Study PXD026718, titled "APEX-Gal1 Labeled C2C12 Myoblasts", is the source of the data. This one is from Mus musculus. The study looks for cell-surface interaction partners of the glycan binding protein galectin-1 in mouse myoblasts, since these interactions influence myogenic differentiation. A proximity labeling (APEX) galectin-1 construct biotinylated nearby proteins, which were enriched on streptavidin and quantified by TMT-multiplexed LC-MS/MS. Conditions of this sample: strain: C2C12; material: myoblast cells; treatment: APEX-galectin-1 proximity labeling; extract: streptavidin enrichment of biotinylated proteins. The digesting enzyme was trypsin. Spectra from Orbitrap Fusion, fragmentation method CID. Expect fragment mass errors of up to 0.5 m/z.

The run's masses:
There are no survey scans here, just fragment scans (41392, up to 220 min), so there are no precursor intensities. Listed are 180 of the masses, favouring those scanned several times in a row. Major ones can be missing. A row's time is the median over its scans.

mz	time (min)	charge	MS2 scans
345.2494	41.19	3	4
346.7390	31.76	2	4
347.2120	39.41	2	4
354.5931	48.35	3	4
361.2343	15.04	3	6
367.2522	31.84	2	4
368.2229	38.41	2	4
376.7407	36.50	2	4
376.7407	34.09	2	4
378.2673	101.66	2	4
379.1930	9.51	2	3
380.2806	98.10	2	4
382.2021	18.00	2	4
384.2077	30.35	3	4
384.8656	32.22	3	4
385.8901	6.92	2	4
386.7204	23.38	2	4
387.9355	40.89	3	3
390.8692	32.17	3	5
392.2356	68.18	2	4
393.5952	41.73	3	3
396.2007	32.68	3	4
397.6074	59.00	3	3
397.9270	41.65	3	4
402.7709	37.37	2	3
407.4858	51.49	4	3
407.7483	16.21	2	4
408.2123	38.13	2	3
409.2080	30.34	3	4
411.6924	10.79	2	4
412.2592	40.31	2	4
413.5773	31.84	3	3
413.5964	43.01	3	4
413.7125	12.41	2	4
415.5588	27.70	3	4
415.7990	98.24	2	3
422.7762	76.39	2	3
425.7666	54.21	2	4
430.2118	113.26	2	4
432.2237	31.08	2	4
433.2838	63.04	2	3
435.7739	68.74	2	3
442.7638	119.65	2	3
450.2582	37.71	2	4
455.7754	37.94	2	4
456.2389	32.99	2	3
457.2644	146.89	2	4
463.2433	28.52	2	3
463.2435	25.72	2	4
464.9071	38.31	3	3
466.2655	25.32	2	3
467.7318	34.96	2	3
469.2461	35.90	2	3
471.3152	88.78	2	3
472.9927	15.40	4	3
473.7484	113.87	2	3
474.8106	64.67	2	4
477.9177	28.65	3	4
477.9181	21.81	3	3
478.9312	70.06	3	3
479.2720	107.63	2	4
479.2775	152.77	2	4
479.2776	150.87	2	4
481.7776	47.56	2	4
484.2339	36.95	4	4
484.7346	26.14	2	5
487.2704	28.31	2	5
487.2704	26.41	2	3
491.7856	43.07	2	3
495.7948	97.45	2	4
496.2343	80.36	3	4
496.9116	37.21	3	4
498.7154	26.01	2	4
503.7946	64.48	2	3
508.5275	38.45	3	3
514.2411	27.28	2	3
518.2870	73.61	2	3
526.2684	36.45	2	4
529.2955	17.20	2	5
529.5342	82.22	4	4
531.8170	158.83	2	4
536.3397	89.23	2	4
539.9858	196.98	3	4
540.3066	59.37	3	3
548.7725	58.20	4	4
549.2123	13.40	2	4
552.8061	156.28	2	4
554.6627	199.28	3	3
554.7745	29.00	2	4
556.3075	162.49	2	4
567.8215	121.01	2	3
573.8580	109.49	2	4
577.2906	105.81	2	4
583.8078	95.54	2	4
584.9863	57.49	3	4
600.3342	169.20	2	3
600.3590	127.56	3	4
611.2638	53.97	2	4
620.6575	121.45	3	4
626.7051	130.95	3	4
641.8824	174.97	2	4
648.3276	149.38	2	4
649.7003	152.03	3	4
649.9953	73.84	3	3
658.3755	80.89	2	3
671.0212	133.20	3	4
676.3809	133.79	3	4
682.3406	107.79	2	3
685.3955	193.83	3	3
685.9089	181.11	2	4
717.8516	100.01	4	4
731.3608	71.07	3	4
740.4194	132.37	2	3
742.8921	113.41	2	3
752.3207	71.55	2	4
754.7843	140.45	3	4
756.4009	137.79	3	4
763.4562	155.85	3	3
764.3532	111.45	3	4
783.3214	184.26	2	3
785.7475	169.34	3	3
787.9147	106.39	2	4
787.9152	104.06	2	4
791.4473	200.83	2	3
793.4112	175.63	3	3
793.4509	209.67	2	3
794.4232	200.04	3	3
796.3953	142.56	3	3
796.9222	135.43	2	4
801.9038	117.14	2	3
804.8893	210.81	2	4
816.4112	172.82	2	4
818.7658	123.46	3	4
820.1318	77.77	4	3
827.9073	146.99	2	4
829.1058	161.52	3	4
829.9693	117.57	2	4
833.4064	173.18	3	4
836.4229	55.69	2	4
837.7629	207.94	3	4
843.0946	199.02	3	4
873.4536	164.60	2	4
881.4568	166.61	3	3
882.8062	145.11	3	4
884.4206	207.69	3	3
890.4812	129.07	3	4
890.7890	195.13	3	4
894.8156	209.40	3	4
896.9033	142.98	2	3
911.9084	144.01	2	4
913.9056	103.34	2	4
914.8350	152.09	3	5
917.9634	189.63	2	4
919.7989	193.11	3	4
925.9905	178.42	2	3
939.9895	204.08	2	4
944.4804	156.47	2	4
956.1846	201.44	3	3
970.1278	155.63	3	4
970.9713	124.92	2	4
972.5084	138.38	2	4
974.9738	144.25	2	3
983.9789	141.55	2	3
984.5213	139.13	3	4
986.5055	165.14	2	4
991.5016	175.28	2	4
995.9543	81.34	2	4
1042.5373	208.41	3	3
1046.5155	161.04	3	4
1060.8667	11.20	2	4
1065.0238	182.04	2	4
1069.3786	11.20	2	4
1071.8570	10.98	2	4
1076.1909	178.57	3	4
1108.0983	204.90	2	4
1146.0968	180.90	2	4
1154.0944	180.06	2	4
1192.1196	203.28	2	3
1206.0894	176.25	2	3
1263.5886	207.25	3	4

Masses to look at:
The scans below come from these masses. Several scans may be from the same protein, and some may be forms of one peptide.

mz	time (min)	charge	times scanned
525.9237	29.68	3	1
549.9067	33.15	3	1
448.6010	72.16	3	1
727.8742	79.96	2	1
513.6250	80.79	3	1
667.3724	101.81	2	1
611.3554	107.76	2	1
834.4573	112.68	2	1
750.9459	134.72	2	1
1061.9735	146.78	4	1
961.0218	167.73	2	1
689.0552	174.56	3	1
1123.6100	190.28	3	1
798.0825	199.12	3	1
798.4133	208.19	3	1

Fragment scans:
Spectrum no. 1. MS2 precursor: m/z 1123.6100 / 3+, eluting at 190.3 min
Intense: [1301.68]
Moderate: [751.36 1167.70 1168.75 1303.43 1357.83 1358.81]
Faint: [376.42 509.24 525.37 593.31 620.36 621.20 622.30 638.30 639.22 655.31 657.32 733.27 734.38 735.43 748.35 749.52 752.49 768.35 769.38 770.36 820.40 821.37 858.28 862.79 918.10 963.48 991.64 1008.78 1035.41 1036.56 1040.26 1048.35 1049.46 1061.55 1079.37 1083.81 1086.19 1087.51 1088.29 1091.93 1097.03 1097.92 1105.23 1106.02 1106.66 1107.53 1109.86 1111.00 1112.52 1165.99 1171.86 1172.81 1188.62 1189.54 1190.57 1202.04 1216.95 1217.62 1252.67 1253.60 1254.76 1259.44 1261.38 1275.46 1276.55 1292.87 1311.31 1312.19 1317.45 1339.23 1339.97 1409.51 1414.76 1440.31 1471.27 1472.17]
Plausible peptides:
1. IENANLIPAVPDDK(tmt)FQDLLDAVWADK(tmt) (confident, 99%)
From: Thrombospondin-1 (Thbs1, P35441)
Peak annotations:
- y19++, 1301.68
- y16++, 1167.70
- y20++, 1357.83
- b7-NH3, 751.36
- b7, 768.35
- b10, 1035.41
- b7-NH3 isotope, 752.49
- b6-NH3, 638.30
- b22++, 1311.31
- b6, 655.31
- y4, 748.35
- b7 isotope, 769.38
- b6-NH3 isotope, 639.22
- b10 isotope, 1036.56

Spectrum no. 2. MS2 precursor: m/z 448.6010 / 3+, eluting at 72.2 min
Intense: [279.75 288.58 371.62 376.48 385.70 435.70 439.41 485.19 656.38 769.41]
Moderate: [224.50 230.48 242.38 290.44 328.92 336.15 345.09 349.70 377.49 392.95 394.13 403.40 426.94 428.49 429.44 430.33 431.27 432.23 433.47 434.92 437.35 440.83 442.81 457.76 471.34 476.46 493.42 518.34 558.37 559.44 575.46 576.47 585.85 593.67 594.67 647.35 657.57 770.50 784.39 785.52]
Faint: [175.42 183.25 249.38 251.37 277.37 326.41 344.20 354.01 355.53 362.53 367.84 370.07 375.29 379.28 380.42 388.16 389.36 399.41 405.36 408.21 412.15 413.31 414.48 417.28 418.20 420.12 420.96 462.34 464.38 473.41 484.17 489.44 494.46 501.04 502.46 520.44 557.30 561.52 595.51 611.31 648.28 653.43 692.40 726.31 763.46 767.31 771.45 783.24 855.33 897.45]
Plausible peptides:
1. LHEIYIQAK(tmt) (confident, 98%)
From: Protocadherin gamma-C3 (Pcdhgc3, Q91XX1)
Peak annotations:
- b8++, 485.19
- y1, 376.48
- y3++, 288.58
- b6++, 385.70
- b5, 656.38
- b6, 769.41
- y3, 575.46
- precursor-H2O+++, 442.81
- y3-NH3, 558.37
- y1 isotope, 377.49
- b6 isotope, 770.50
- b5 isotope, 657.57
- y4++, 345.09
- y2-NH3, 430.33
- b4, 493.42
- y3-NH3 isotope, 559.44
- y3 isotope, 576.47
- b4 isotope, 494.46
- b7, 897.45

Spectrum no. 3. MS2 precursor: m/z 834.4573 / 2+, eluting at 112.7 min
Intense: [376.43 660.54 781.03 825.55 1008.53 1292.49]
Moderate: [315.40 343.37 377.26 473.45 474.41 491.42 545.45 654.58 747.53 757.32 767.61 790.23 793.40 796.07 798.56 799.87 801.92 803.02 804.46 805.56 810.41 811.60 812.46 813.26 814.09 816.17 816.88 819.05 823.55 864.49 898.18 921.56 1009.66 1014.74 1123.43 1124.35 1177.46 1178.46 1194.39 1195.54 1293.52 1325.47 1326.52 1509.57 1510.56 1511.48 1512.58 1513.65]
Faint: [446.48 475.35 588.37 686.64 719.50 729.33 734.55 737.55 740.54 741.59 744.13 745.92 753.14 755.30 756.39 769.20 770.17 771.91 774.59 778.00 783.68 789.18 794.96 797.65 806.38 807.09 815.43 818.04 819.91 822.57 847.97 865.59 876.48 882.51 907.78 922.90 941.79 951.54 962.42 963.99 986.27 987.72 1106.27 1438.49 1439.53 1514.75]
Plausible peptides:
1. (tmt)-IMADSGPIYDK(tmt) (confident, 99%)
From: Thrombospondin-1 (Thbs1, P35441)
Peak annotations:
- b4, 660.54
- y7, 1008.53
- y1, 376.43
- b10, 1292.49
- precursor-H2O++, 825.55
- b10 isotope, 1293.52
- y3, 654.58
- b6, 804.46
- b8, 1014.74
- b2, 474.41
- y6, 921.56
- y7 isotope, 1009.66
- b1, 343.37
- b5, 747.53
- y5, 864.49
- b3, 545.45
- y8, 1123.43
- y2-H2O, 473.45
- y2, 491.42
- a1, 315.40
- y1 isotope, 377.26
- y8 isotope, 1124.35
- b6 isotope, 805.56
- y4, 767.61
- y5 isotope, 865.59
- b2 isotope, 475.35
- a5, 719.50
- a2, 446.48

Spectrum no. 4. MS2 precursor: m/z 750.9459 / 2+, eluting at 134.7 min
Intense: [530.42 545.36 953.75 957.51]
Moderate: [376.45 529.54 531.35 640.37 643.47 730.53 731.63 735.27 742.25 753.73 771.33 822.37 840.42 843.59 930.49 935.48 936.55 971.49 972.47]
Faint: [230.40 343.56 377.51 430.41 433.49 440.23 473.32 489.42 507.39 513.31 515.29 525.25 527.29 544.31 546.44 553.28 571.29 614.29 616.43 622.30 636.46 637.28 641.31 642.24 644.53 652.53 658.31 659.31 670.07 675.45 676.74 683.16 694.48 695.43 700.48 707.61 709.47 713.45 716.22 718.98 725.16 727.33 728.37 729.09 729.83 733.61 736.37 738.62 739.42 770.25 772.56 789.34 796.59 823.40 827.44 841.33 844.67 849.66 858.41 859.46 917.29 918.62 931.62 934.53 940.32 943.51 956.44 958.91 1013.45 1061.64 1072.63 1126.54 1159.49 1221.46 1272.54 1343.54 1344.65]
Plausible peptides:
1. AGTLDLSLSLPGK(tmt) (confident, 99%)
From: Thrombospondin-1 (Thbs1, P35441)
Peak annotations:
- y3, 530.42
- b10-H2O, 953.75
- y3 isotope, 531.35
- y5, 730.53
- y4, 643.47
- precursor-H2O++, 742.25
- b10, 971.49
- y1, 376.45
- b9-H2O, 840.42
- b7-H2O, 640.37
- b10 isotope, 972.47
- b8, 771.33
- y6, 843.59
- y7, 930.49
- y5 isotope, 731.63
- b9, 858.41
- b5-H2O, 440.23
- y10++, 636.46
- b7, 658.31
- y4 isotope, 644.53
- b6-H2O, 553.28
- b6, 571.29
- y7 isotope, 931.62
- b9 isotope, 859.46
- b9-H2O isotope, 841.33
- y6 isotope, 844.67
- b7-H2O isotope, 641.31
- y1 isotope, 377.51
- b7 isotope, 659.31

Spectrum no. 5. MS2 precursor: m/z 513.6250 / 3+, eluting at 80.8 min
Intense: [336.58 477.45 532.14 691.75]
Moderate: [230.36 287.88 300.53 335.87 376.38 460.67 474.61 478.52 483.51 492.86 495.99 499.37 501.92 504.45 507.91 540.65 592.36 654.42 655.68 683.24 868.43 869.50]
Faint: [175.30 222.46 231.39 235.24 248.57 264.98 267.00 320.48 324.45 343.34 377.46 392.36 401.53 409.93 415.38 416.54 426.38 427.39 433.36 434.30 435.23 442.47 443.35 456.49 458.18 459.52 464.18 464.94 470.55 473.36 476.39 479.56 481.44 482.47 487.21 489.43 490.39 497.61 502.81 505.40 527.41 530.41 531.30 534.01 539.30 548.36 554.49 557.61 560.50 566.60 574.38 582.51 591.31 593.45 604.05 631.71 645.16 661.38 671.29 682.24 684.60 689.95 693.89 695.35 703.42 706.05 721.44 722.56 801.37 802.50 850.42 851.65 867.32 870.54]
Plausible peptides:
1. (tmt)-GRLDFEDTK(tmt) (fairly confident, 95%)
From: Protocadherin gamma-C3 (Pcdhgc3, Q91XX1)
Peak annotations:
- b4++, 336.58
- b7++, 532.14
- y2, 477.45
- y5, 868.43
- b6++, 474.61
- y3, 592.36
- precursor-H2O+++, 507.91
- y1, 376.38
- y5 isotope, 869.50
- b4-NH3, 654.42
- y2 isotope, 478.52
- y4, 721.44
- b5++, 409.93
- y3 isotope, 593.45
- b8++, 582.51
- y1 isotope, 377.46
- y4 isotope, 722.56

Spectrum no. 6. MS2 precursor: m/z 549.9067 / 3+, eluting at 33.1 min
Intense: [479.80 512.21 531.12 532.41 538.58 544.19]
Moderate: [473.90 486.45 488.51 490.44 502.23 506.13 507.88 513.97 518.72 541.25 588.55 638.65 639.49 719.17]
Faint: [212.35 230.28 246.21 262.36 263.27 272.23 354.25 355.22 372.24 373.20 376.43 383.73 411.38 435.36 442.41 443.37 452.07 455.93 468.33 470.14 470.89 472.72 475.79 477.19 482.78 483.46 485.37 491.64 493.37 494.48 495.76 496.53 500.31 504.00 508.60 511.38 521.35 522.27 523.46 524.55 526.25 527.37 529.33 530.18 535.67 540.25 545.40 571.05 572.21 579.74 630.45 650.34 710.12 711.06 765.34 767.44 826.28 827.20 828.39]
Plausible peptides:
1. NPC(cam)TDGTHDC(cam)NK(tmt) (confident, 99%)
From: Thrombospondin-1 (Thbs1, P35441)
Peak annotations:
- y11+++, 512.21
- precursor-H2O+++, 544.19
- y10+++, 479.80
- y7++, 531.12
- y10++, 719.17
- y8++, 588.55
- y9++, 638.65
- y10-H2O+++, 473.90
- y11-H2O+++, 506.13
- y2, 490.44
- b3, 372.24
- y1, 376.43
- b3 isotope, 373.20

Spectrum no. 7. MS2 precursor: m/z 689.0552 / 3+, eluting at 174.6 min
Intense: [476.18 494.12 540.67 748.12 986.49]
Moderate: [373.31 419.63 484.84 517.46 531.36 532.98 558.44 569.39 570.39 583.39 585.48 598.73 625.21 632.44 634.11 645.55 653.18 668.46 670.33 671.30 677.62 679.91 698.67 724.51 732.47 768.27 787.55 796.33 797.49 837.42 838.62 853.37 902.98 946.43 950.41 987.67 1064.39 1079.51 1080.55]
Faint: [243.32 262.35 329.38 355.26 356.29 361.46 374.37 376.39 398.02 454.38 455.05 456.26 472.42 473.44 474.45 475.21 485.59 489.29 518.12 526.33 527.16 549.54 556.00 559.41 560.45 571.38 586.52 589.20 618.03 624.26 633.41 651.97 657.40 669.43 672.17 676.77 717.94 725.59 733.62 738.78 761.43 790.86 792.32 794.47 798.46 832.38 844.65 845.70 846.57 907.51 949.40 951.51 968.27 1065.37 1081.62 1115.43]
Plausible peptides:
1. (tmt)-LSFFLLEPGAETGLVSR (confident, 99%)
From: Protocadherin gamma-C3 (Pcdhgc3, Q91XX1)
Peak annotations:
- y10++, 494.12
- b7++, 540.67
- y10, 986.49
- b7, 1079.51
- y10 isotope, 987.67
- b15++, 902.98
- b7 isotope, 1080.55
- b5, 837.42
- y13++, 671.30
- y5, 531.36
- b16++, 946.43
- b10++, 653.18
- b12++, 768.27
- b6, 950.41
- b5 isotope, 838.62
- b4, 724.51
- y6, 632.44
- y7, 761.43
- y8, 832.38
- b6 isotope, 951.51
- b4 isotope, 725.59
- y11, 1115.43

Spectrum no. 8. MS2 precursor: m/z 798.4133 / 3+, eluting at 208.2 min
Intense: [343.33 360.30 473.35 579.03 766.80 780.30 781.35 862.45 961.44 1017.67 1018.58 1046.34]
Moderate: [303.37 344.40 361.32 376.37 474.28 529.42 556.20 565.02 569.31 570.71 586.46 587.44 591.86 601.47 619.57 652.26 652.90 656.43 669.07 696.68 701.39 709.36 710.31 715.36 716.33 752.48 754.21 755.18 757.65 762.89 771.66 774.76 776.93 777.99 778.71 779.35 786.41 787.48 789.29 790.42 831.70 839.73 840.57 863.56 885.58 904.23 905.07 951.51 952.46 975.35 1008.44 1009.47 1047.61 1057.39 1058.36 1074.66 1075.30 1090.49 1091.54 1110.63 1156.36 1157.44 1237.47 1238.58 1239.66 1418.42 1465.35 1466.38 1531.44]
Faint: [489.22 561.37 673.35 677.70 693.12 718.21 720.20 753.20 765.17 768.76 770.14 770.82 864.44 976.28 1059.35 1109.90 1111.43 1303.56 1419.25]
Plausible peptides:
1. (tmt)-IPESGGDN(deam)GVFDIFELIGGAR (fairly confident, 95%)
From: Thrombospondin-1 (Thbs1, P35441)
Peak annotations:
- b16++, 961.44
- b17++, 1017.67
- y4, 360.30
- b13++, 766.80
- b10++, 579.03
- b1, 343.33
- b18++, 1046.34
- y8, 862.45
- y5, 473.35
- y7, 715.36
- y3, 303.37
- y10, 1090.49
- b3 or y6-NH3, 569.31
- y6, 586.46
- y11++, 619.57
- y8 isotope, 863.56
- b12++, 710.31
- b9, 1057.39
- b9++, 529.42
- y4 isotope, 361.32
- y5 isotope, 474.28
- y7 isotope, 716.33
- y12++, 669.07
- b11++, 652.26
- b19++, 1074.66
- b13-H2O++, 757.65
- b7, 885.58
- y10 isotope, 1091.54
- y14++, 755.18
- b4, 656.43
- b9 isotope, 1058.36
- b6-H2O, 752.48
- b11, 1303.56

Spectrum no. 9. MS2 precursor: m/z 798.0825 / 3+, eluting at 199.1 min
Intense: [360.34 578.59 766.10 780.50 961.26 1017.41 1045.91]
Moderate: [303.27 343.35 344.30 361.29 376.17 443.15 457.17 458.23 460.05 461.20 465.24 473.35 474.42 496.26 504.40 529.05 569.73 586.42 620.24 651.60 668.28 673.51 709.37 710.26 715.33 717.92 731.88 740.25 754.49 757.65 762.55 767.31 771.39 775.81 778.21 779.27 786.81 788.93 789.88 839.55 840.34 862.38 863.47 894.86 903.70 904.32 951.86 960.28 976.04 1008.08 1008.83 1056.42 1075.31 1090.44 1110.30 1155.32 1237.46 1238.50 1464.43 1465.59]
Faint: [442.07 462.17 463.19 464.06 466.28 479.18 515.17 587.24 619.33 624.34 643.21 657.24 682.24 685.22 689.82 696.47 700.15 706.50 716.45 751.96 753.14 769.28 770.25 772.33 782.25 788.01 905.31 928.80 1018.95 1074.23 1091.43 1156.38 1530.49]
Compared with scan 8, this peptide measures about 0.99 Da lighter. The peaks in common include that scan's b18++, b19++, y3, y4, y5, y6, y7 and y11++.
Plausible peptides:
1. (tmt)-IPESGGDNGVFDIFELIGGAR (confident, 99%)
From: Thrombospondin-1 (Thbs1, P35441)
Peak annotations:
- b17++, 1017.41
- y4, 360.34
- b13++, 766.10
- b18++, 1045.91
- b10++, 578.59
- b1, 343.35
- y5, 473.35
- b9++, 529.05
- y3, 303.27
- y6, 586.42
- b14++, 839.55
- y4 isotope, 361.29
- y7, 715.33
- b17-H2O++, 1008.08
- b12++, 709.37
- y14++, 754.49
- y5 isotope, 474.42
- y6 isotope, 587.24
- b19++, 1074.23
- y11++, 619.33
- y7 isotope, 716.45

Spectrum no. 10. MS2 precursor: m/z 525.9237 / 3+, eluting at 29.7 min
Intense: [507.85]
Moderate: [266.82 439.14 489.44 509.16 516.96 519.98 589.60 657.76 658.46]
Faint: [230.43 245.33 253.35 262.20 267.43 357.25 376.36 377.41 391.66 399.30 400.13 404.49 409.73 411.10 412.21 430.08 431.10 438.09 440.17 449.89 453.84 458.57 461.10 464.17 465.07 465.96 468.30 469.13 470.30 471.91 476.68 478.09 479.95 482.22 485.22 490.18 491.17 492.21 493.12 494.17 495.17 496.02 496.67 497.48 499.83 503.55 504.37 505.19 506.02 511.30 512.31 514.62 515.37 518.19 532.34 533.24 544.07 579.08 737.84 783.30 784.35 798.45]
Plausible peptides:
1. TC(cam)HIQEC(cam)DK(tmt)R (fairly confident, 90%)
From: Thrombospondin-1 (Thbs1, P35441)
Peak annotations:
- y8+++, 439.14
- y8++, 657.76
- y2++, 266.82
- y7++, 589.60
- b4-H2O, 494.17
- y2, 532.34
- b4-H2O isotope, 495.17

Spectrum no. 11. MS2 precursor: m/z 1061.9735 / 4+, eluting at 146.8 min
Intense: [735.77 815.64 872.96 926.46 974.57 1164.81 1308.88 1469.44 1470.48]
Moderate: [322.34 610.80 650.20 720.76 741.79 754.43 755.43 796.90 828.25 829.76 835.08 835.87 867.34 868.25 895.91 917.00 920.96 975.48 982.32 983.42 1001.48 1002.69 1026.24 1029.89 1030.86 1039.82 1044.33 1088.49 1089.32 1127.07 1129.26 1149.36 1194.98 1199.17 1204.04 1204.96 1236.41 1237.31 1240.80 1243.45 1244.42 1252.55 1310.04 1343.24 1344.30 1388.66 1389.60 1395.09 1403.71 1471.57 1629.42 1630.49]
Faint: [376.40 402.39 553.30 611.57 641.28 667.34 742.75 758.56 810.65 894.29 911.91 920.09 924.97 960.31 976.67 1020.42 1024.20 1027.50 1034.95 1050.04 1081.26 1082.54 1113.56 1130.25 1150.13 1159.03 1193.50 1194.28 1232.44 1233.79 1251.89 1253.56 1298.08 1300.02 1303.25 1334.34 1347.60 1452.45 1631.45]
Plausible peptides:
1. (tmt)-GDAC(cam)K(tmt)DDFDHDNVPDIDDIC(cam)PENFDISETDFR (confident, 99%)
From: Thrombospondin-1 (Thbs1, P35441)
Peak annotations:
- b20+++, 926.46
- b19++ or b30+++, 1308.88
- y12, 1469.44
- b19+++, 872.96
- b13++, 974.57
- y12++, 735.77
- b26+++, 1164.81
- y13++, 815.64
- y12 isotope, 1470.48
- b18+++, 835.08
- b20++, 1388.66
- y6, 754.43
- b25+++, 1127.07
- y7, 867.34
- b17+++, 796.90
- b6-NH3 or b24+++, 1088.49
- y13, 1629.42
- y10, 1243.45
- y13 isotope, 1630.49
- y8, 982.32
- b22+++, 1001.48
- b28+++, 1236.41
- y5-NH3, 650.20
- y6 isotope, 755.43
- y7 isotope, 868.25
- y19++, 1149.36
- y9, 1129.26
- y10 isotope, 1244.42
- y8 isotope, 983.42
- y5, 667.34
- y9 isotope, 1130.25

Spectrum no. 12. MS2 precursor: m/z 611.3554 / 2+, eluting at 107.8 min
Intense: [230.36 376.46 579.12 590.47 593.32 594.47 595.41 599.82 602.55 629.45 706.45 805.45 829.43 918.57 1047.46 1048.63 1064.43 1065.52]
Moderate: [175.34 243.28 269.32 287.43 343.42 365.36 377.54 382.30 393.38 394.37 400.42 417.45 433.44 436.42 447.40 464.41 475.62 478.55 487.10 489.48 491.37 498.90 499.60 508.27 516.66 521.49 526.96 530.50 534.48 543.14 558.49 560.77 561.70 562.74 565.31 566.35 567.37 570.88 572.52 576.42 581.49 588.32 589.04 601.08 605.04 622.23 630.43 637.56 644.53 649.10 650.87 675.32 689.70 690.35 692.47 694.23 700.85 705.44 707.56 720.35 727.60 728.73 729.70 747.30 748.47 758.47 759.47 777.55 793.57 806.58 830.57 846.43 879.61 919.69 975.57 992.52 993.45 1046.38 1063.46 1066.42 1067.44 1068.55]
Plausible peptides:
1. (tmt)-YAELVLER (confident, 99%)
From: Protocadherin gamma-C3 (Pcdhgc3, Q91XX1)
Peak annotations:
- b3, 593.32
- b5, 805.45
- precursor-H2O++, 602.55
- b4, 706.45
- y5, 629.45
- b7, 1047.46
- b6, 918.57
- y7, 829.43
- b3 isotope, 594.47
- b7 isotope, 1048.63
- b5 isotope, 806.58
- b1, 393.38
- y5 isotope, 630.43
- y7 isotope, 830.57
- b4 isotope, 707.56
- b6 isotope, 919.69
- y6, 758.47
- a3, 565.31
- b2, 464.41
- a2, 436.42
- a5, 777.55
- y6 isotope, 759.47
- b1 isotope, 394.37

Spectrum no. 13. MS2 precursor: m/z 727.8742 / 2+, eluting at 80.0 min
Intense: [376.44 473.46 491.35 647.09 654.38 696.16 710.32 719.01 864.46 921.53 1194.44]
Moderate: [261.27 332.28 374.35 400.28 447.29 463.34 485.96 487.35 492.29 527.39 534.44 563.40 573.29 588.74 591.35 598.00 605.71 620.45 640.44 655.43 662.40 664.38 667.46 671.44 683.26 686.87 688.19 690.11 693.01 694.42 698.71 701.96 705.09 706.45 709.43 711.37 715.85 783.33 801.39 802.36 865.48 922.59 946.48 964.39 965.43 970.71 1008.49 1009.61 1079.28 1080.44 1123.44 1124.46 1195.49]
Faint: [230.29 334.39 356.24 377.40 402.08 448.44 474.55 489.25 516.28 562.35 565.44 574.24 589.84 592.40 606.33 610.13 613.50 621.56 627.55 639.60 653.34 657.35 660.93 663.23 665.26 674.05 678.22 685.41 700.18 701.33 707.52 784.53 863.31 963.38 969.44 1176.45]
Against scan 3, the neutral mass is about 213.17 Da lighter. The peaks in common include scan 3's y1, y2, y3, y5, y6, y7 and y8. Shifted by that mass: that scan's b2 to 261.27, b3 to 332.28, b4 to 447.29, b5 to 534.44, b6 to 591.35.
Plausible peptides:
1. IM(ox)ADSGPIYDK(tmt) (confident, 99%)
From: Thrombospondin-1 (Thbs1, P35441)
Peak annotations:
- precursor-H2O++, 719.01
- y3, 654.38
- y5, 864.46
- y6, 921.53
- y2, 491.35
- y1, 376.44
- y9, 1194.44
- b6, 591.35
- y7, 1008.49
- y5 isotope, 865.48
- b8, 801.39
- y9 isotope, 1195.49
- b4, 447.29
- b5, 534.44
- b2, 261.27
- y3 isotope, 655.43
- b9, 964.39
- y7 isotope, 1009.61
- y6 isotope, 922.59
- y8, 1123.44
- b10, 1079.28
- y2 isotope, 492.29
- y9++, 598.00
- b8 isotope, 802.36
- y10++, 671.44
- b6-H2O, 573.29
- b7, 688.19
- y8 isotope, 1124.46
- b8-H2O, 783.33
- b10 isotope, 1080.44
- b3, 332.28
- b9-H2O, 946.48
- b9 isotope, 965.43
- b6 isotope, 592.40
- b5-H2O, 516.28
- y1 isotope, 377.40
- b6-H2O isotope, 574.24
- b4 isotope, 448.44

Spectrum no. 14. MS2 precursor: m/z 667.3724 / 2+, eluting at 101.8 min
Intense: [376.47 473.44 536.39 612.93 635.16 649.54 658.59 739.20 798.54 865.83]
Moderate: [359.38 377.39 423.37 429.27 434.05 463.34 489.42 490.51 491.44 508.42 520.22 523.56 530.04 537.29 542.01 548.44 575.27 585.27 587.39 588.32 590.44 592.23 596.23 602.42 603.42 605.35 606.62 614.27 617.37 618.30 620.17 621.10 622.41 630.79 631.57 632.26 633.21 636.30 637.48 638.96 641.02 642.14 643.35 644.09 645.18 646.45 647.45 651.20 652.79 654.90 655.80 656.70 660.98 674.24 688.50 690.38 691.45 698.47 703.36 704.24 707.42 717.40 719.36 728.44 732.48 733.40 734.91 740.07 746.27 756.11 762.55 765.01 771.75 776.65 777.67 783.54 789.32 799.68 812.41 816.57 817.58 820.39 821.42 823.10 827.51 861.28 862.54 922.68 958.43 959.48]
Plausible peptides:
1. FQM(ox)IPLDPK(tmt) (confident, 99%)
From: Thrombospondin-1 (Thbs1, P35441)
Peak annotations:
- precursor-H2O++, 658.59
- y5, 798.54
- y1, 376.47
- y2, 473.44
- b4, 536.39
- b4 isotope, 537.29
- b3, 423.37
- y7++, 530.04
- y1 isotope, 377.39
- y5 isotope, 799.68
- y1-NH3, 359.38
- b6-H2O, 728.44

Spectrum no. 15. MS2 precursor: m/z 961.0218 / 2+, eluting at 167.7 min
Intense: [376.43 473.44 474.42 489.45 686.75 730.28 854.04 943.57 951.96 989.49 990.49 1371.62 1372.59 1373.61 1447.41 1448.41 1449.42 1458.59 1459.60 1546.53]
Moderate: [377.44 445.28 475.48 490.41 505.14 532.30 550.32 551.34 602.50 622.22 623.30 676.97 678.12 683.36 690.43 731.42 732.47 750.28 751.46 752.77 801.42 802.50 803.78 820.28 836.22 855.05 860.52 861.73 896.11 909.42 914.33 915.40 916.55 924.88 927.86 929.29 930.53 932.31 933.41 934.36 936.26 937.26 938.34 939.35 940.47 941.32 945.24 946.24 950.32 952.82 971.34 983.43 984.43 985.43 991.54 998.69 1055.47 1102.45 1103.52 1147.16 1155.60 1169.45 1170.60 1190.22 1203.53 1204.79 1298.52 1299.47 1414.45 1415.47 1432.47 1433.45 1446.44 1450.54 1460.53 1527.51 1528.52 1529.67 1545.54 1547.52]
Plausible peptides:
1. DVTFSPATIEEELIK(tmt) (confident, 99%)
From: Mesencephalic astrocyte-derived neurotrophic factor (Manf, Q9CXI5)
Peak annotations:
- y10, 1371.62
- y10 isotope, 1372.59
- y1, 376.43
- y6, 989.49
- y10++, 686.75
- y13++, 854.04
- y2, 489.45
- y6 isotope, 990.49
- y11++, 730.28
- y11 isotope, 1459.60
- y11, 1458.59
- precursor-H2O++, 951.96
- b9-H2O, 914.33
- b5, 550.32
- b9, 932.31
- b14, 1545.54
- y5, 860.52
- y3 or y8++, 602.50
- y1 isotope, 377.44
- y7, 1102.45
- y8, 1203.53
- y2 isotope, 490.41
- b9 isotope, 933.41
- b13, 1432.47
- b5 isotope, 551.34

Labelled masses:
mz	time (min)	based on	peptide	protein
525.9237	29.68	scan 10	TC(cam)HIQEC(cam)DK(tmt)R	Thbs1
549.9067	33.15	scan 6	NPC(cam)TDGTHDC(cam)NK(tmt)	Thbs1
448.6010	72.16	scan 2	LHEIYIQAK(tmt)	Pcdhgc3
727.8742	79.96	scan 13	IM(ox)ADSGPIYDK(tmt)	Thbs1
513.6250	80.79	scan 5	(tmt)-GRLDFEDTK(tmt)	Pcdhgc3
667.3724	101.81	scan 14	FQM(ox)IPLDPK(tmt)	Thbs1
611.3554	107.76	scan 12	(tmt)-YAELVLER	Pcdhgc3
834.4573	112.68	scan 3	(tmt)-IMADSGPIYDK(tmt)	Thbs1
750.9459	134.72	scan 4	AGTLDLSLSLPGK(tmt)	Thbs1
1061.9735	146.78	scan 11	(tmt)-GDAC(cam)K(tmt)DDFDHDNVPDIDDIC(cam)PENFDISETDFR	Thbs1
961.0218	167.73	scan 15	DVTFSPATIEEELIK(tmt)	Manf
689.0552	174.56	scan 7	(tmt)-LSFFLLEPGAETGLVSR	Pcdhgc3
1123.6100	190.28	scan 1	IENANLIPAVPDDK(tmt)FQDLLDAVWADK(tmt)	Thbs1
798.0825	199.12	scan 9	(tmt)-IPESGGDNGVFDIFELIGGAR	Thbs1
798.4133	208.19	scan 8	(tmt)-IPESGGDN(deam)GVFDIFELIGGAR	Thbs1

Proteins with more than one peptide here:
- Scans 1, 3, 4, 6, 8, 9, 10, 11, 13 and 14: 8 peptides of Thrombospondin-1 (Thbs1, P35441). These scans cover residues 21-41, 61-86, 125-137, 422-431, 648-659, 927-958, 960-968 and 1131-1141 of its 1170 residues.
- Scans 2, 5, 7 and 12: 4 peptides of Protocadherin gamma-C3 (Pcdhgc3, Q91XX1). These scans cover residues 193-200, 308-325 and 492-508 of its 934 residues.